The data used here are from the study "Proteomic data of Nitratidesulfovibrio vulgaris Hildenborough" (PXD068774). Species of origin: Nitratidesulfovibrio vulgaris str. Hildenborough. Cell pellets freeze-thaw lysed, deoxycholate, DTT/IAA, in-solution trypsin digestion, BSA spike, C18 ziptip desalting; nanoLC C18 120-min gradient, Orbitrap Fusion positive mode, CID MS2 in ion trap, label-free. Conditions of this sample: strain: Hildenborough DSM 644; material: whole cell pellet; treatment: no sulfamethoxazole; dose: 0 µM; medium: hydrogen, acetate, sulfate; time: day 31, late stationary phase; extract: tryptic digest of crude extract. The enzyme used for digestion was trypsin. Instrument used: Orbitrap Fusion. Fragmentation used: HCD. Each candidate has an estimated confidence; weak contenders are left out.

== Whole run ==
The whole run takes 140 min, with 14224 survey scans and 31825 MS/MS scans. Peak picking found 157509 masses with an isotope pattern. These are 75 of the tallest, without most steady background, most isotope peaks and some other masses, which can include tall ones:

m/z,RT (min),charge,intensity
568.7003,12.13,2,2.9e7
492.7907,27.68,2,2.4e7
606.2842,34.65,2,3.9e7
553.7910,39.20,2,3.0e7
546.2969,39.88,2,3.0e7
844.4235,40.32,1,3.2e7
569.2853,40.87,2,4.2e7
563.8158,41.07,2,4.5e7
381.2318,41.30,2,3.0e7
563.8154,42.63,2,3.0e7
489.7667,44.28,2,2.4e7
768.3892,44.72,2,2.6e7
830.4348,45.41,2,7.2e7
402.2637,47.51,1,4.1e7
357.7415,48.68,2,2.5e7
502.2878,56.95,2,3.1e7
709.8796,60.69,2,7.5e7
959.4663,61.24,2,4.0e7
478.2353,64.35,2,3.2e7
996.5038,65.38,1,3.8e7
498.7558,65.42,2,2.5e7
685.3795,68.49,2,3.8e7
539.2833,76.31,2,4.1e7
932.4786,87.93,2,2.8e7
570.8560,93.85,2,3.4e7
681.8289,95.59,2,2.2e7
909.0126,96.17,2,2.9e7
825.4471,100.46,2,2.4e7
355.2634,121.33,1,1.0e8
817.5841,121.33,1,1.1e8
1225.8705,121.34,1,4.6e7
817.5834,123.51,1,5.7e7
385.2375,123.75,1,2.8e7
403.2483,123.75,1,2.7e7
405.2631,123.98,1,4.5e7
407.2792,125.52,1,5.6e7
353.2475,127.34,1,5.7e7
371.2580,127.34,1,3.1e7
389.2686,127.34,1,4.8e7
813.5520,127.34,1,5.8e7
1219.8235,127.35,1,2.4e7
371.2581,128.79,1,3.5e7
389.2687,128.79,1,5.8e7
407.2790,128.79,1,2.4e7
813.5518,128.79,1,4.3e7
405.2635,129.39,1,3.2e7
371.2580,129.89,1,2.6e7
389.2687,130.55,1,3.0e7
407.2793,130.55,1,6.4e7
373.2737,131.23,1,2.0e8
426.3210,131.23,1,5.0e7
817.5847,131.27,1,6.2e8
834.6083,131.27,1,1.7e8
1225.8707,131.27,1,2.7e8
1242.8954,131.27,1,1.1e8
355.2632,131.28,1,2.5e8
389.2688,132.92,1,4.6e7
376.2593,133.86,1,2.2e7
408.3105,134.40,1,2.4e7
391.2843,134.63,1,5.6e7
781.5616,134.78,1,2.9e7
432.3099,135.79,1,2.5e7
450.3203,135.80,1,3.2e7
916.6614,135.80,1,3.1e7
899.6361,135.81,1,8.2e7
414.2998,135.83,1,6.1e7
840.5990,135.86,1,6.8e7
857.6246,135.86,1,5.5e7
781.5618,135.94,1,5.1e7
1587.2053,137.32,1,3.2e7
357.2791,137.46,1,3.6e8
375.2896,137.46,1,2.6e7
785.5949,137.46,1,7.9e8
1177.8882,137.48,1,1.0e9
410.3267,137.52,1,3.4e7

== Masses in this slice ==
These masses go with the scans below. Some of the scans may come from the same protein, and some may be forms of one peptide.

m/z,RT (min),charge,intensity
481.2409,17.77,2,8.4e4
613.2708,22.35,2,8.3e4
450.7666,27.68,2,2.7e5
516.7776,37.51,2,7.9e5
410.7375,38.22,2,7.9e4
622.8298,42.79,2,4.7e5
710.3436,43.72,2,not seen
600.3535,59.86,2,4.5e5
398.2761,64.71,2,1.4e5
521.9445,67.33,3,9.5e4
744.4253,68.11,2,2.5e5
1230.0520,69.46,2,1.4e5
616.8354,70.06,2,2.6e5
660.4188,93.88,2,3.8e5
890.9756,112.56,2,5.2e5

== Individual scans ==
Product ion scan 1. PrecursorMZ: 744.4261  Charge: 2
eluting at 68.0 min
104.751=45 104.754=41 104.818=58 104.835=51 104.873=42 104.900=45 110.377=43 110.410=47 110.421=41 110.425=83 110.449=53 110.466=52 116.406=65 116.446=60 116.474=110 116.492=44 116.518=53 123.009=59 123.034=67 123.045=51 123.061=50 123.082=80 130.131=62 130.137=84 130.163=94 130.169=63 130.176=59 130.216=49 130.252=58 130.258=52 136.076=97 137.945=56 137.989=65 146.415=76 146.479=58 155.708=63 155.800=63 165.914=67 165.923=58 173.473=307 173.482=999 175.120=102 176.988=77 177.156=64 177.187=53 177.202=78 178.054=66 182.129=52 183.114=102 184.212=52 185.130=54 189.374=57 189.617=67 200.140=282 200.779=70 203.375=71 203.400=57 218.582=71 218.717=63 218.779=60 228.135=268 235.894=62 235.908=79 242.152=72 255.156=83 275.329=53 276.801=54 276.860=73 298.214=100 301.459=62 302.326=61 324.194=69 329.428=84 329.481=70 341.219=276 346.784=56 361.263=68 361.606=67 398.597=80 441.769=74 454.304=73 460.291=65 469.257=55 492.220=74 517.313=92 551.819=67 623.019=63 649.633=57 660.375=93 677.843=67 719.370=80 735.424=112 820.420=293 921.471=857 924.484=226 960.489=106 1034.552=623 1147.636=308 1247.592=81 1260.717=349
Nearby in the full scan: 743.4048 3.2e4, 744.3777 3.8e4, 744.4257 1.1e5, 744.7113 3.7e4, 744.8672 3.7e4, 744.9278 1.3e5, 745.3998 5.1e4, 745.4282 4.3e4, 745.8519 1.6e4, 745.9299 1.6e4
Suggested sequence: QVLLLTTSDITQR, 99%
Source protein: histidine kinase (DVU_0270, Q72FE4)
Annotated peaks: {"y1": 175.120, "y4": 517.313, "y6": 719.370, "y7": 820.420, "y8": 921.471, "y9": 1034.552, "y10": 1147.636, "y11": 1260.717, "b2": 228.135, "b3": 341.219, "b4": 454.304, "b3-NH3": 324.194, "a2": 200.140, "precursor-H2O(2+)": 735.424}
Another precursor seems to contribute: ALIVYGSTTGNTEYTAETIAR [z=3] - b2 185.130, b3 298.214, y4 460.291, y6 660.375, y8 924.484

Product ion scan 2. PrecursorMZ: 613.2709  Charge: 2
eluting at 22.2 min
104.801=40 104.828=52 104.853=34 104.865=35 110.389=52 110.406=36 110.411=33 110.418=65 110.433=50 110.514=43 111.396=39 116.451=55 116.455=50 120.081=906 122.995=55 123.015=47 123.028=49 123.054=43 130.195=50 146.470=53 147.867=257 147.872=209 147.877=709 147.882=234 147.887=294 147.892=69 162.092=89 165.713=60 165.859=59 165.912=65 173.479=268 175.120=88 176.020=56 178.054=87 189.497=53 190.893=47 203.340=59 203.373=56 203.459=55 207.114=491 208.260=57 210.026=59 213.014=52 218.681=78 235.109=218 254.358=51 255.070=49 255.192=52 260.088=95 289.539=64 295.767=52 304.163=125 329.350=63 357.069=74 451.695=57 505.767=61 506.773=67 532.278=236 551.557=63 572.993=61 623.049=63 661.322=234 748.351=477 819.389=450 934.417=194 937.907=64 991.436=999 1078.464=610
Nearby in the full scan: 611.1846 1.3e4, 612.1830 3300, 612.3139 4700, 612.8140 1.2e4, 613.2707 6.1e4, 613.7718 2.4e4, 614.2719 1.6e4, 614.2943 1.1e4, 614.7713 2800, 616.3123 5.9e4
Suggested sequence: FSGDASEVEER, 99%
Source protein: histidine kinase (DVU_0270, Q72FE4)
Annotated peaks: {"y1": 175.120, "y2": 304.163, "y4": 532.278, "y5": 661.322, "y6": 748.351, "y7": 819.389, "y8": 934.417, "y9": 991.436, "y10": 1078.464, "b2": 235.109, "a2": 207.114, "int(SGD)": 260.088, "imm(F)": 120.081}

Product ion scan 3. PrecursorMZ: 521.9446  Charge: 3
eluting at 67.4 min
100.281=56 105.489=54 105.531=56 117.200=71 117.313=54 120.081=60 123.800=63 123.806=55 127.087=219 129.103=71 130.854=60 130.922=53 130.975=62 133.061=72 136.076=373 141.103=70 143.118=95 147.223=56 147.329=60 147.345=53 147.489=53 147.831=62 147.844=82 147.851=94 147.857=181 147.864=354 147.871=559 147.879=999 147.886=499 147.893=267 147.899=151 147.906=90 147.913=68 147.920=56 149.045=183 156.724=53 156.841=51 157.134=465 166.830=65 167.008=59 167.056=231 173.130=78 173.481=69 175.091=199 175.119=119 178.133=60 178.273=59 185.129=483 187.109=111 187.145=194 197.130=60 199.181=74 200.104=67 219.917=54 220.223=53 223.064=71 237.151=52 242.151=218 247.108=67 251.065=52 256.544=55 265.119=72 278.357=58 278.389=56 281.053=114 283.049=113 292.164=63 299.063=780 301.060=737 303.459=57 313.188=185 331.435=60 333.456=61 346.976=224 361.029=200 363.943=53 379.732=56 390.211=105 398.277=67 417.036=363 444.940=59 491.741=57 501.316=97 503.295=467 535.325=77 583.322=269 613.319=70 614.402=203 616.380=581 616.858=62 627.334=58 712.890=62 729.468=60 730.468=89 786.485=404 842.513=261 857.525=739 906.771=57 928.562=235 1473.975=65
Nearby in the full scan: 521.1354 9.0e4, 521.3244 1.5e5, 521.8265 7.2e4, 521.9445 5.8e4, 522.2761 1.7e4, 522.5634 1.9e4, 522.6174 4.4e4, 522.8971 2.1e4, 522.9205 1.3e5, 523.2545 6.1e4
Suggested sequence: AMEYGAVEVITKPR, 90%
Source protein: Protein-glutamate methylesterase/protein-glutamine glutaminase 1 (cheB1, P62636)
Annotated peaks: {"y1": 175.119, "y4": 501.316, "y5": 614.402, "y7": 842.513, "y10(2+)": 535.325, "y11(2+)": 616.858, "a2": 175.091, "imm(Y)": 136.076}
Another precursor seems to contribute: LAAGLLLTNR [z=2] - b2 185.129, b4 313.188, y3 390.211, y4 503.295, y5 616.380, y6 729.468, y7 786.485, y8 857.525, y9 928.562

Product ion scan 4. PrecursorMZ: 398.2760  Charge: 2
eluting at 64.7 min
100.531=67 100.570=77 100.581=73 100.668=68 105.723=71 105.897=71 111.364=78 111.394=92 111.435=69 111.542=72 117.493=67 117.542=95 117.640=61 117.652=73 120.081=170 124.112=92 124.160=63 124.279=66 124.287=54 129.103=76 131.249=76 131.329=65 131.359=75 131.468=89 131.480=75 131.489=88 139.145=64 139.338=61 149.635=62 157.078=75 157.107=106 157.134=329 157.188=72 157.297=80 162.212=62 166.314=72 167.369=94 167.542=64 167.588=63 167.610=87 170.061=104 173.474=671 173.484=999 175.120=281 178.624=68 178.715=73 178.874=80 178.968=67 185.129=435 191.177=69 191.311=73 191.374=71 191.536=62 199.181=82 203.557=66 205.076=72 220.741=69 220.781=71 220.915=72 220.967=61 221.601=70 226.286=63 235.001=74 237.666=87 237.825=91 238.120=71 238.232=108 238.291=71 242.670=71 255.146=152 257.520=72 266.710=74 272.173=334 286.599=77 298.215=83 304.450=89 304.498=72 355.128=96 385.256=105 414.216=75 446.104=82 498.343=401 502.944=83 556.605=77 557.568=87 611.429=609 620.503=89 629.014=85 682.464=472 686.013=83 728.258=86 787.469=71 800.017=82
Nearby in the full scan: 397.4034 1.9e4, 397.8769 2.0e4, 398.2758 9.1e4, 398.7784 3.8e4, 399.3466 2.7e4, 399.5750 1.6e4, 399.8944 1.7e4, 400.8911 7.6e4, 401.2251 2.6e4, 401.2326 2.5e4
Suggested sequence: IALLLPR, 99%
Source protein: Glycosyl transferase, group 1 family protein (DVU_2635, Q728G8)
Annotated peaks: {"y1": 175.120, "y2": 272.173, "y3": 385.256, "y4": 498.343, "y5": 611.429, "y6": 682.464, "b2": 185.129, "b3": 298.215, "y1-H2O": 157.107, "y2-NH3": 255.146, "a2": 157.134}

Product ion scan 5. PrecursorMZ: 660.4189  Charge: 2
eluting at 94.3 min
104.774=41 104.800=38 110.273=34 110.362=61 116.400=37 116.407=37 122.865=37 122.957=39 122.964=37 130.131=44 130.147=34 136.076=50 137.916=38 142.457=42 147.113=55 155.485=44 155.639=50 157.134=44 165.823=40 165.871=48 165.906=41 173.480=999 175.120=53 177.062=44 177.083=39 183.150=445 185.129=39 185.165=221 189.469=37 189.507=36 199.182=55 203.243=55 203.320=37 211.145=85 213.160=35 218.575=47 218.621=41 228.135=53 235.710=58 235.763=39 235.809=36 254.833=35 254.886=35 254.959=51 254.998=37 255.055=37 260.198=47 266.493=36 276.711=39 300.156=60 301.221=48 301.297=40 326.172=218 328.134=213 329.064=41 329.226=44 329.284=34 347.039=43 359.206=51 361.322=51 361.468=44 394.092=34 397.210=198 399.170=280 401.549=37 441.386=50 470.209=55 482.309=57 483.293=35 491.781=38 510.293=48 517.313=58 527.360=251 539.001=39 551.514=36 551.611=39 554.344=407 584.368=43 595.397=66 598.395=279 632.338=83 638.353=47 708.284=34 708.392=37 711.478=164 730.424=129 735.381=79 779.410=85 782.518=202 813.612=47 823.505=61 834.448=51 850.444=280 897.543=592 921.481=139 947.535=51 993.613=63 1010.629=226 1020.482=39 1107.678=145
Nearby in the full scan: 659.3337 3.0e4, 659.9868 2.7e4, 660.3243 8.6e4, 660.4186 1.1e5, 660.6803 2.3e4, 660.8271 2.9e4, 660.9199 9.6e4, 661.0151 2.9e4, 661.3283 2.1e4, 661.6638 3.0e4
Suggested sequence: VLPLDAIAPAVLK, 99%
Source protein: Protein-glutamate methylesterase/protein-glutamine glutaminase 1 (cheB1, P62636)
Annotated peaks: {"y1": 147.113, "y2": 260.198, "y5": 527.360, "y6": 598.395, "y7": 711.478, "y8": 782.518, "y9": 897.543, "y10": 1010.629, "y11": 1107.678, "y11(2+)": 554.344, "b2": 213.160, "a2": 185.165, "int(LDA)": 300.156, "int(PLD)": 326.172, "int(PLDA)": 397.210, "int(PLDAI)": 510.293}
Another precursor seems to contribute: AIASEVSMPFIVYNVPSR [z=3] - y1 175.120, b2 185.129, y3 359.206, y6 735.381, y7 834.448, y8 947.535

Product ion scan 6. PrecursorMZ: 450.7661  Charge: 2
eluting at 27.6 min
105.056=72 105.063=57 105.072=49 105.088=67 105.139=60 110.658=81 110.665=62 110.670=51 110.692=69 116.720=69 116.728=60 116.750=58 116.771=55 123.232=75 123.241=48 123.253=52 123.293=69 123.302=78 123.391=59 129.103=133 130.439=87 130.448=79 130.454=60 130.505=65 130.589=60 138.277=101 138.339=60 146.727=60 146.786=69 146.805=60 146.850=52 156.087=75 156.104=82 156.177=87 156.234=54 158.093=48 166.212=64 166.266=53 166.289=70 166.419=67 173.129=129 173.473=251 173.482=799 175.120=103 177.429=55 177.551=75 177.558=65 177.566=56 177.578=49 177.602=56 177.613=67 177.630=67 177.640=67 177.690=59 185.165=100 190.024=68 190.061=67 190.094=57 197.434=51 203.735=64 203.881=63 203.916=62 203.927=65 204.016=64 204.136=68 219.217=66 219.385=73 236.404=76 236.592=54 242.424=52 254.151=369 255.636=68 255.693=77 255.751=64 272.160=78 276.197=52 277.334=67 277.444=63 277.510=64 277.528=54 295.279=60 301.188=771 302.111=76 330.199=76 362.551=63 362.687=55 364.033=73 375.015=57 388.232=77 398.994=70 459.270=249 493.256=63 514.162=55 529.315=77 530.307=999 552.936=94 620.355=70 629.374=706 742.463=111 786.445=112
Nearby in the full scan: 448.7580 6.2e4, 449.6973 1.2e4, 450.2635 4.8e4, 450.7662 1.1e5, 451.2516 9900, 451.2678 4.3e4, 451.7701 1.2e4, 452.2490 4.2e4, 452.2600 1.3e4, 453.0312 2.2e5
Suggested sequence: ASIVAAGGVR, 99%
Source protein: glutamate synthase (NADPH) (DVU_1823, Q72B16)
Annotated peaks: {"y1": 175.120, "y4": 388.232, "y5": 459.270, "y6": 530.307, "y7": 629.374, "y8": 742.463, "b3": 272.160, "y1-NH3": 158.093, "b3-H2O": 254.151}

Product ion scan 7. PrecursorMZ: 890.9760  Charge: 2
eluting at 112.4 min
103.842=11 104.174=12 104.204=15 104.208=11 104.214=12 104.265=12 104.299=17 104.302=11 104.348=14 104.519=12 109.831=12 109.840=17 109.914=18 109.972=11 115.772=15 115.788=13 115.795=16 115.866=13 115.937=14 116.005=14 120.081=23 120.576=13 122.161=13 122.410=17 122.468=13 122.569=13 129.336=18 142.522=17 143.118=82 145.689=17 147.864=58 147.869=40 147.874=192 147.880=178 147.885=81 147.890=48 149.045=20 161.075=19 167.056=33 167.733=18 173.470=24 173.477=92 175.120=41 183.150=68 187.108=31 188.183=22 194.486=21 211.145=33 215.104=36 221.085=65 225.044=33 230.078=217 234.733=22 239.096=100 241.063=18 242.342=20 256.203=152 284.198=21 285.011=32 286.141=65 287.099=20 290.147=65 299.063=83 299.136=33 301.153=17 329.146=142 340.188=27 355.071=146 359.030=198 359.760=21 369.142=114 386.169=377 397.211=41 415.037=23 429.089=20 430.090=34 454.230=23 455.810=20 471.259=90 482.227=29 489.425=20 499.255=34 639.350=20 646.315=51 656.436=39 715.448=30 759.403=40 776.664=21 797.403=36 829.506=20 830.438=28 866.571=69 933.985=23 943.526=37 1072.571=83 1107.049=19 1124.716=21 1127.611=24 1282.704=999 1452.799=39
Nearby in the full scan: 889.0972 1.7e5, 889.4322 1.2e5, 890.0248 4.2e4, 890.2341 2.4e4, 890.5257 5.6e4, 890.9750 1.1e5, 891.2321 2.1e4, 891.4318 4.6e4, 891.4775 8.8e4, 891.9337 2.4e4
Suggested sequence: DNVGIPIELALAAVDDR, 99%
Source protein: glutamate synthase (NADPH) (DVU_1823, Q72B16)
Annotated peaks: {"y1": 175.120, "y2": 290.147, "y6": 646.315, "y7": 759.403, "y8": 830.438, "y9": 943.526, "y10": 1072.571, "y12": 1282.704, "y14": 1452.799, "b2": 230.078, "b3": 329.146, "b4": 386.169, "b5": 499.255, "b4-NH3": 369.142, "b5-NH3": 482.227, "a3": 301.153, "a5": 471.259, "int(IP-CO)": 183.150, "int(VD-CO)": 187.108, "int(IP)": 211.145, "int(VD)": 215.104, "int(AVD)": 286.141, "int(PIE)": 340.188}

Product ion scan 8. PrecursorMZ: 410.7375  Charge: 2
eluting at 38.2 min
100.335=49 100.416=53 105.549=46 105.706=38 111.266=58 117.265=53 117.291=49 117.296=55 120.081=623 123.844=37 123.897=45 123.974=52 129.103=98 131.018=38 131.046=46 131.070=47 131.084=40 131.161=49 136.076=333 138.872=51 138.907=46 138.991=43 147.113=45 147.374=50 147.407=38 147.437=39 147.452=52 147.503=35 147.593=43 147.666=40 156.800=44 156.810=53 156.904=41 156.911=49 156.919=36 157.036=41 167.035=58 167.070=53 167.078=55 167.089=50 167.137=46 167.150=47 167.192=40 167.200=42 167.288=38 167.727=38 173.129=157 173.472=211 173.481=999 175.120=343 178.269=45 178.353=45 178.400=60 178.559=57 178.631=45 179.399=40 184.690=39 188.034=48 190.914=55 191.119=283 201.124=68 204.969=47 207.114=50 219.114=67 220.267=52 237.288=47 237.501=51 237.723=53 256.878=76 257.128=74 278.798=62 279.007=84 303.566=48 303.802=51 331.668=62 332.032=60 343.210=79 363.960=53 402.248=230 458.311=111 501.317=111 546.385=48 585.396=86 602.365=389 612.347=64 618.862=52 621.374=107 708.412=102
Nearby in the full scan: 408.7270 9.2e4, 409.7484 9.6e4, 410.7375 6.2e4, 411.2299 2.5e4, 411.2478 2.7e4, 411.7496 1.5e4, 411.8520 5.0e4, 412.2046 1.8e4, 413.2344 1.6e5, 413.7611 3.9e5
Suggested sequence: AFTVLNR, 30%
Source protein: histidine kinase (DVU_0270, Q72FE4), if the peptide is right
Annotated peaks: {"y1": 175.120, "y3": 402.248, "y4": 501.317, "y5": 602.365, "b2": 219.114, "a2": 191.119, "imm(F)": 120.081}

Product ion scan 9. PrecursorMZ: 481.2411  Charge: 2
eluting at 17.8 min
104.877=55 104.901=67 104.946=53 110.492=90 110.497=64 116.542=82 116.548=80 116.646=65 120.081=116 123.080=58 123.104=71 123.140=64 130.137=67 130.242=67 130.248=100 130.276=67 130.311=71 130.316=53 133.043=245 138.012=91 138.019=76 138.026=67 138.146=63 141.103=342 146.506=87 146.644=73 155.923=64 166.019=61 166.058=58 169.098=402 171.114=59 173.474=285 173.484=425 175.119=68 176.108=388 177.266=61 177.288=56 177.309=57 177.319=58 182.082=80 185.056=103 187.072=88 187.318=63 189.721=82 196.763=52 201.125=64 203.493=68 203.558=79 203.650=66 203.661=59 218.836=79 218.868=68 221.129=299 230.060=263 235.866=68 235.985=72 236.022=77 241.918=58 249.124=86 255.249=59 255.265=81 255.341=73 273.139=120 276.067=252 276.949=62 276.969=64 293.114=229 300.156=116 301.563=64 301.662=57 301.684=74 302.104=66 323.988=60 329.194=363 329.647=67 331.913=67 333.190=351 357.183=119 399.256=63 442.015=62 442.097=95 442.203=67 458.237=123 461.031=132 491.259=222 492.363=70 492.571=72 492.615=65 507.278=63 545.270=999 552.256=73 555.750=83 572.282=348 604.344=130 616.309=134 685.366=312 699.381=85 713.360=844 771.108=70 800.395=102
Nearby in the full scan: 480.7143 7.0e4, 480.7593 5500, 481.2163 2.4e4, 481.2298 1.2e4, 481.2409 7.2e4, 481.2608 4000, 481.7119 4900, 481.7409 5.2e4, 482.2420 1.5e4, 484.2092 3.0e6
Suggested sequence: FTPAPDTGR, 98%
Source protein: Glycosyl transferase, group 1 family protein (DVU_2635, Q728G8)
Annotated peaks: {"y1": 175.119, "y3": 333.190, "y5": 545.270, "y5(2+)": 273.139, "y6": 616.309, "y7": 713.360, "y7(2+)": 357.183, "b2": 249.124, "a2": 221.129, "imm(F)": 120.081}

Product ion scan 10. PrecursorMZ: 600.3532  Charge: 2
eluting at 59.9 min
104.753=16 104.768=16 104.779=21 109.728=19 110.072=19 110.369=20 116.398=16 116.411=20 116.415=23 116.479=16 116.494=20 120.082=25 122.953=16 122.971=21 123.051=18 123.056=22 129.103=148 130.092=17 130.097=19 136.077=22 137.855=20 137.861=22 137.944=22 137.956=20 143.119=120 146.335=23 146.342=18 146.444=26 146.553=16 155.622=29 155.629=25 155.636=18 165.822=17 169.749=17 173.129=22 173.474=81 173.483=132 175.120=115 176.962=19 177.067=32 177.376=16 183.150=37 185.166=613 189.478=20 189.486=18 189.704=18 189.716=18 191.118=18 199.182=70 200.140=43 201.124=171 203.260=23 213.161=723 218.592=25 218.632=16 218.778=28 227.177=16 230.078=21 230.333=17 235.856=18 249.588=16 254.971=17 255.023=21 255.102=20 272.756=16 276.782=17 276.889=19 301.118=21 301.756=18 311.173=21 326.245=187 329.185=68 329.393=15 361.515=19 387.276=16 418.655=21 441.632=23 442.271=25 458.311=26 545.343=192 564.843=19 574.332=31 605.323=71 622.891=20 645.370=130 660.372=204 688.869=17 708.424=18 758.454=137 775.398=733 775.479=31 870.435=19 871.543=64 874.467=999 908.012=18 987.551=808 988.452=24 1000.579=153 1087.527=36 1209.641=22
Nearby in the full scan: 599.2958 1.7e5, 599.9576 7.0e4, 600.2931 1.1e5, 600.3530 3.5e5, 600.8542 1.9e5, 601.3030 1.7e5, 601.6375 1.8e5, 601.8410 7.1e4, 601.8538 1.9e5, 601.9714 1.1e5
Suggested sequence: VLIVDDSALVR, 99%
Source protein: Protein-glutamate methylesterase/protein-glutamine glutaminase 1 (cheB1, P62636)
Annotated peaks: {"y1": 175.120, "y3": 387.276, "y4": 458.311, "y5": 545.343, "y6": 660.372, "y7": 775.398, "y8": 874.467, "y9": 987.551, "b2": 213.161, "b3": 326.245, "a2": 185.166, "int(LI-CO)": 199.182, "int(LI)": 227.177}

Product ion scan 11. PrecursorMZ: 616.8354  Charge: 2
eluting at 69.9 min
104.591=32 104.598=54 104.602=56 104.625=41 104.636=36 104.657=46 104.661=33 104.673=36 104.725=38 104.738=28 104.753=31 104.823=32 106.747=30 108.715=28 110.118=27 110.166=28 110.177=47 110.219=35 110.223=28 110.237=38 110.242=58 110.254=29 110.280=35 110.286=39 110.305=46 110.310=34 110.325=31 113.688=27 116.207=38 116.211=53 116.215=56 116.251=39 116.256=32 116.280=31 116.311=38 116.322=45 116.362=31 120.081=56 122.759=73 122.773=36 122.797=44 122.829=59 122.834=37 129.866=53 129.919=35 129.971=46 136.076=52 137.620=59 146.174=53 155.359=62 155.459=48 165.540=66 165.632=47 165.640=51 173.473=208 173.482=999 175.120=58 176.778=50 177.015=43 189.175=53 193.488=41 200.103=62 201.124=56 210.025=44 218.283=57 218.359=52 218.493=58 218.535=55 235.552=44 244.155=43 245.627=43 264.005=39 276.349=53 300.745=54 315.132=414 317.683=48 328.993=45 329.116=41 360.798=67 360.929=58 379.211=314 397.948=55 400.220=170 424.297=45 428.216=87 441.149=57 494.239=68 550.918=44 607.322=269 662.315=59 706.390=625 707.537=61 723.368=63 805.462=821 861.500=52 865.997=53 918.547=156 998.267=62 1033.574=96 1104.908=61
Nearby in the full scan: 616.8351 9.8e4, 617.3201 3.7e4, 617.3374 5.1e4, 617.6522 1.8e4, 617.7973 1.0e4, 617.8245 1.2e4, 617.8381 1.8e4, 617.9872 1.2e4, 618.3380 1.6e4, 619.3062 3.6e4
Suggested sequence: AGADIVVIDGFR, 99%
Source protein: glutamate synthase (NADPH) (DVU_1823, Q72B16)
Annotated peaks: {"y1": 175.120, "y3": 379.211, "y4": 494.239, "y5": 607.322, "y6": 706.390, "y7": 805.462, "y8": 918.547, "y9": 1033.574, "b3": 200.103, "b4": 315.132, "b5": 428.216, "a5": 400.220, "imm(F)": 120.081}

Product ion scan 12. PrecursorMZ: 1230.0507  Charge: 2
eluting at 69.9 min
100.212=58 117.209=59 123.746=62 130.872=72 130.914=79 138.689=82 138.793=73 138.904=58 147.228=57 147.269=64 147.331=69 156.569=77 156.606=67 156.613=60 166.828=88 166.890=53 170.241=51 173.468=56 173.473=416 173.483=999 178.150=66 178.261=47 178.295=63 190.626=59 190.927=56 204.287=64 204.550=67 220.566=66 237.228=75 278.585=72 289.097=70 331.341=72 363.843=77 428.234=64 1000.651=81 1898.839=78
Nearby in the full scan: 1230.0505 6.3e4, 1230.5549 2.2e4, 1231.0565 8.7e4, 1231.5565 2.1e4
Suggested sequence: no confident match

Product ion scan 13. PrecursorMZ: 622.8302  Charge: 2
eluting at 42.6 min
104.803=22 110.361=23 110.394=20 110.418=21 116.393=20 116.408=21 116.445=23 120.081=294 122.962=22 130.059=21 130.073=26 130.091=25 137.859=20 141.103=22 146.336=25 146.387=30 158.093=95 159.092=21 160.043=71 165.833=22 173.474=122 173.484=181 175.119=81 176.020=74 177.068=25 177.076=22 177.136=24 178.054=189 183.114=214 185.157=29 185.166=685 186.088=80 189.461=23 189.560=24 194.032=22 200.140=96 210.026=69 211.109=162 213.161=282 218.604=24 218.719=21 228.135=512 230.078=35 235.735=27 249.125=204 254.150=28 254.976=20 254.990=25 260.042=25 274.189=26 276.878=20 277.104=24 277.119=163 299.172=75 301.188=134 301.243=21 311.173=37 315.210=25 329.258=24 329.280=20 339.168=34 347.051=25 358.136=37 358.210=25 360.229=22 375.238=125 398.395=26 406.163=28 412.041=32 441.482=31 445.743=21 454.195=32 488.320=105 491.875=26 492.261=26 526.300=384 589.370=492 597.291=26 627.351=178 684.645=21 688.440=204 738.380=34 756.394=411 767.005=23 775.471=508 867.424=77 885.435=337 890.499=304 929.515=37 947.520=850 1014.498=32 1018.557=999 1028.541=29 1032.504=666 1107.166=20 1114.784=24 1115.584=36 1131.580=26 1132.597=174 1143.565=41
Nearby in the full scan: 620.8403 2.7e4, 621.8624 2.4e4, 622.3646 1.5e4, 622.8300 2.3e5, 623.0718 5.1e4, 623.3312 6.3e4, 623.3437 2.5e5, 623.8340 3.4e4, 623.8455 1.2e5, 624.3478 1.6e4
Suggested sequence: LVFEETPQGPK, 99%
Source protein: glutamate synthase (NADPH) (DVU_1823, Q72B16)
Annotated peaks: {"y3": 301.188, "y5": 526.300, "y6": 627.351, "y7": 756.394, "y8": 885.435, "y9": 1032.504, "y10": 1131.580, "b2": 213.161, "b3": 360.229, "y7-H2O": 738.380, "y8-H2O": 867.424, "y9-H2O": 1014.498, "a2": 185.166, "int(FEE)": 406.163, "imm(F)": 120.081}
Another precursor seems to contribute: LNAGDSVTLTVR [z=2] - y1 175.119, b2 228.135, y2 274.189, b3 299.172, y3 375.238, y4 488.320, y5 589.370, y6 688.440, y7 775.471, y8 890.499, y9 947.520, y10 1018.557, y11 1132.597

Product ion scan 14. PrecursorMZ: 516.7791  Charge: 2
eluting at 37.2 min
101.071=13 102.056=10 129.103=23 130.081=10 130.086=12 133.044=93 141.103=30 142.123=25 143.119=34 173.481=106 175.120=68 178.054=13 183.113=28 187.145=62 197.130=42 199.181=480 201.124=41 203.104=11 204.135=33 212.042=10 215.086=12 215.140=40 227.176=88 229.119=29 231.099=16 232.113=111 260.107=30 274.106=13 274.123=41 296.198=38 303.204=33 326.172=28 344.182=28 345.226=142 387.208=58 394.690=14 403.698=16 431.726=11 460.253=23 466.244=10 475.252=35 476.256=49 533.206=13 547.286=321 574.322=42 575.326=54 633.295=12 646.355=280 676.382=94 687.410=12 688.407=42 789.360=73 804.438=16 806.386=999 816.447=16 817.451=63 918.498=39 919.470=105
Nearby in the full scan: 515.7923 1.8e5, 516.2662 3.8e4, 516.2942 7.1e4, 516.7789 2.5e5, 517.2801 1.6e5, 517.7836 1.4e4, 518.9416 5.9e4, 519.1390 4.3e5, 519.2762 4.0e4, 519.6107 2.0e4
Suggested sequence: IIC[+57.0215]VSDAVR, 99%
Source protein: Glycosyl transferase, group 1 family protein (DVU_2635, Q728G8)
Annotated peaks: {"y1": 175.120, "y3": 345.226, "y4": 460.253, "y5": 547.286, "y6": 646.355, "y7": 806.386, "y7(2+)": 403.698, "y8": 919.470, "b2": 227.176, "b3": 387.208, "y7-NH3": 789.360, "y7-H2O(2+)": 394.690, "a2": 199.181, "int(C[+57.0215]V-CO)": 232.113, "int(C[+57.0215]V)": 260.107, "int(SDA)": 274.106, "int(IC[+57.0215])": 274.123, "imm(C(cam))": 133.044}
Another precursor seems to contribute: LTELVGDVGK [z=2] - y2 204.135, b2 215.140, y3 303.204, b3 344.182, y5 475.252, y6 574.322, y7 687.410, y8 816.447

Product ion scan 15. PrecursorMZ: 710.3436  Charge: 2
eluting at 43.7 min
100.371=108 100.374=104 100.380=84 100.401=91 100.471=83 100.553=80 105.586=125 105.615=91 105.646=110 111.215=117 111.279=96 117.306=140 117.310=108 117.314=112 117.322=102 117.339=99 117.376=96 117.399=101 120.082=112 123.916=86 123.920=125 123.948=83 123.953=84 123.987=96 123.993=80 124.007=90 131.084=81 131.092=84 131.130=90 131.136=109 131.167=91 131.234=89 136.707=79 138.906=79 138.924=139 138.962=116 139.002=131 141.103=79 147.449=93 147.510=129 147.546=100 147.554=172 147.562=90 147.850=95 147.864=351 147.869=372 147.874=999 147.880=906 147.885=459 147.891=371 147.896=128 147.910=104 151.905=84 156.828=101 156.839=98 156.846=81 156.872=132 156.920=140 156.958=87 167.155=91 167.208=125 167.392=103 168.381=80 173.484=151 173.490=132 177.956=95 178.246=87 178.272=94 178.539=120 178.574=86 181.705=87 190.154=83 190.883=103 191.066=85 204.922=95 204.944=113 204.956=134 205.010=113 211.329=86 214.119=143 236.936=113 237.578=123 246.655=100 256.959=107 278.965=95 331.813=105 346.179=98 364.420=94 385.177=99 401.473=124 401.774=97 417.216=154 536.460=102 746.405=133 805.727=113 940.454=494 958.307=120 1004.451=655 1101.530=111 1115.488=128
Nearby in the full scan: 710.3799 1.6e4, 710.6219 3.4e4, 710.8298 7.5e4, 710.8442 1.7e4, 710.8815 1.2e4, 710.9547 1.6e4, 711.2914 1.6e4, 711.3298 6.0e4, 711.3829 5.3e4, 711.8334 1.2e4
Suggested sequence: FTPAPDTGRAAC[+57.0215]R, 60%
Source protein: Glycosyl transferase, group 1 family protein (DVU_2635, Q728G8), if the peptide is right
Annotated peaks: {"b3": 346.179, "b4": 417.216, "imm(F)": 120.082}

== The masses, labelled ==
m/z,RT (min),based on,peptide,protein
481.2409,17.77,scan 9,FTPAPDTGR,"Glycosyl transferase, group 1 family protein (Q728G8)"
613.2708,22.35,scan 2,FSGDASEVEER,histidine kinase (Q72FE4)
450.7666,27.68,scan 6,ASIVAAGGVR,glutamate synthase (NADPH) (Q72B16)
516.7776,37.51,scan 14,IIC[+57.0215]VSDAVR,"Glycosyl transferase, group 1 family protein (Q728G8)"
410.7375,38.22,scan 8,AFTVLNR (only a guess),"histidine kinase (Q72FE4), if the peptide is right"
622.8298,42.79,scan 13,LVFEETPQGPK,glutamate synthase (NADPH) (Q72B16)
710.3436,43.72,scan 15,FTPAPDTGRAAC[+57.0215]R (uncertain),"Glycosyl transferase, group 1 family protein (Q728G8), if the peptide is right"
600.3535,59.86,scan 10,VLIVDDSALVR,cheB1
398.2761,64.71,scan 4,IALLLPR,"Glycosyl transferase, group 1 family protein (Q728G8)"
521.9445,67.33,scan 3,AMEYGAVEVITKPR,cheB1
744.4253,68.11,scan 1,QVLLLTTSDITQR,histidine kinase (Q72FE4)
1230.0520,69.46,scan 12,unlabelled,-
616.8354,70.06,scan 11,AGADIVVIDGFR,glutamate synthase (NADPH) (Q72B16)
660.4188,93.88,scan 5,VLPLDAIAPAVLK,cheB1
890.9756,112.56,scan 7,DNVGIPIELALAAVDDR,glutamate synthase (NADPH) (Q72B16)

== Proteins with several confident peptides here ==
- Scans 1 and 2: 2 peptides of histidine kinase (DVU_0270, Q72FE4). These scans cover residues 101-111 and 498-510 of its 756 residues. Scan 8 may belong here too.
- Scans 3, 5 and 10: 3 peptides of Protein-glutamate methylesterase/protein-glutamine glutaminase 1 (cheB1, P62636). These scans cover residues 7-17, 97-110 and 340-352 of its 357 residues.
- Scans 4, 9 and 14: 3 peptides of Glycosyl transferase, group 1 family protein (DVU_2635, Q728G8). These scans cover residues 6-12, 153-161 and 188-196 of its 377 residues. Scan 15 may belong here too.
- Scans 6, 7, 11 and 13: 4 peptides of glutamate synthase (NADPH) (DVU_1823, Q72B16). These scans cover residues 150-160, 333-344, 356-372 and 382-391 of its 507 residues.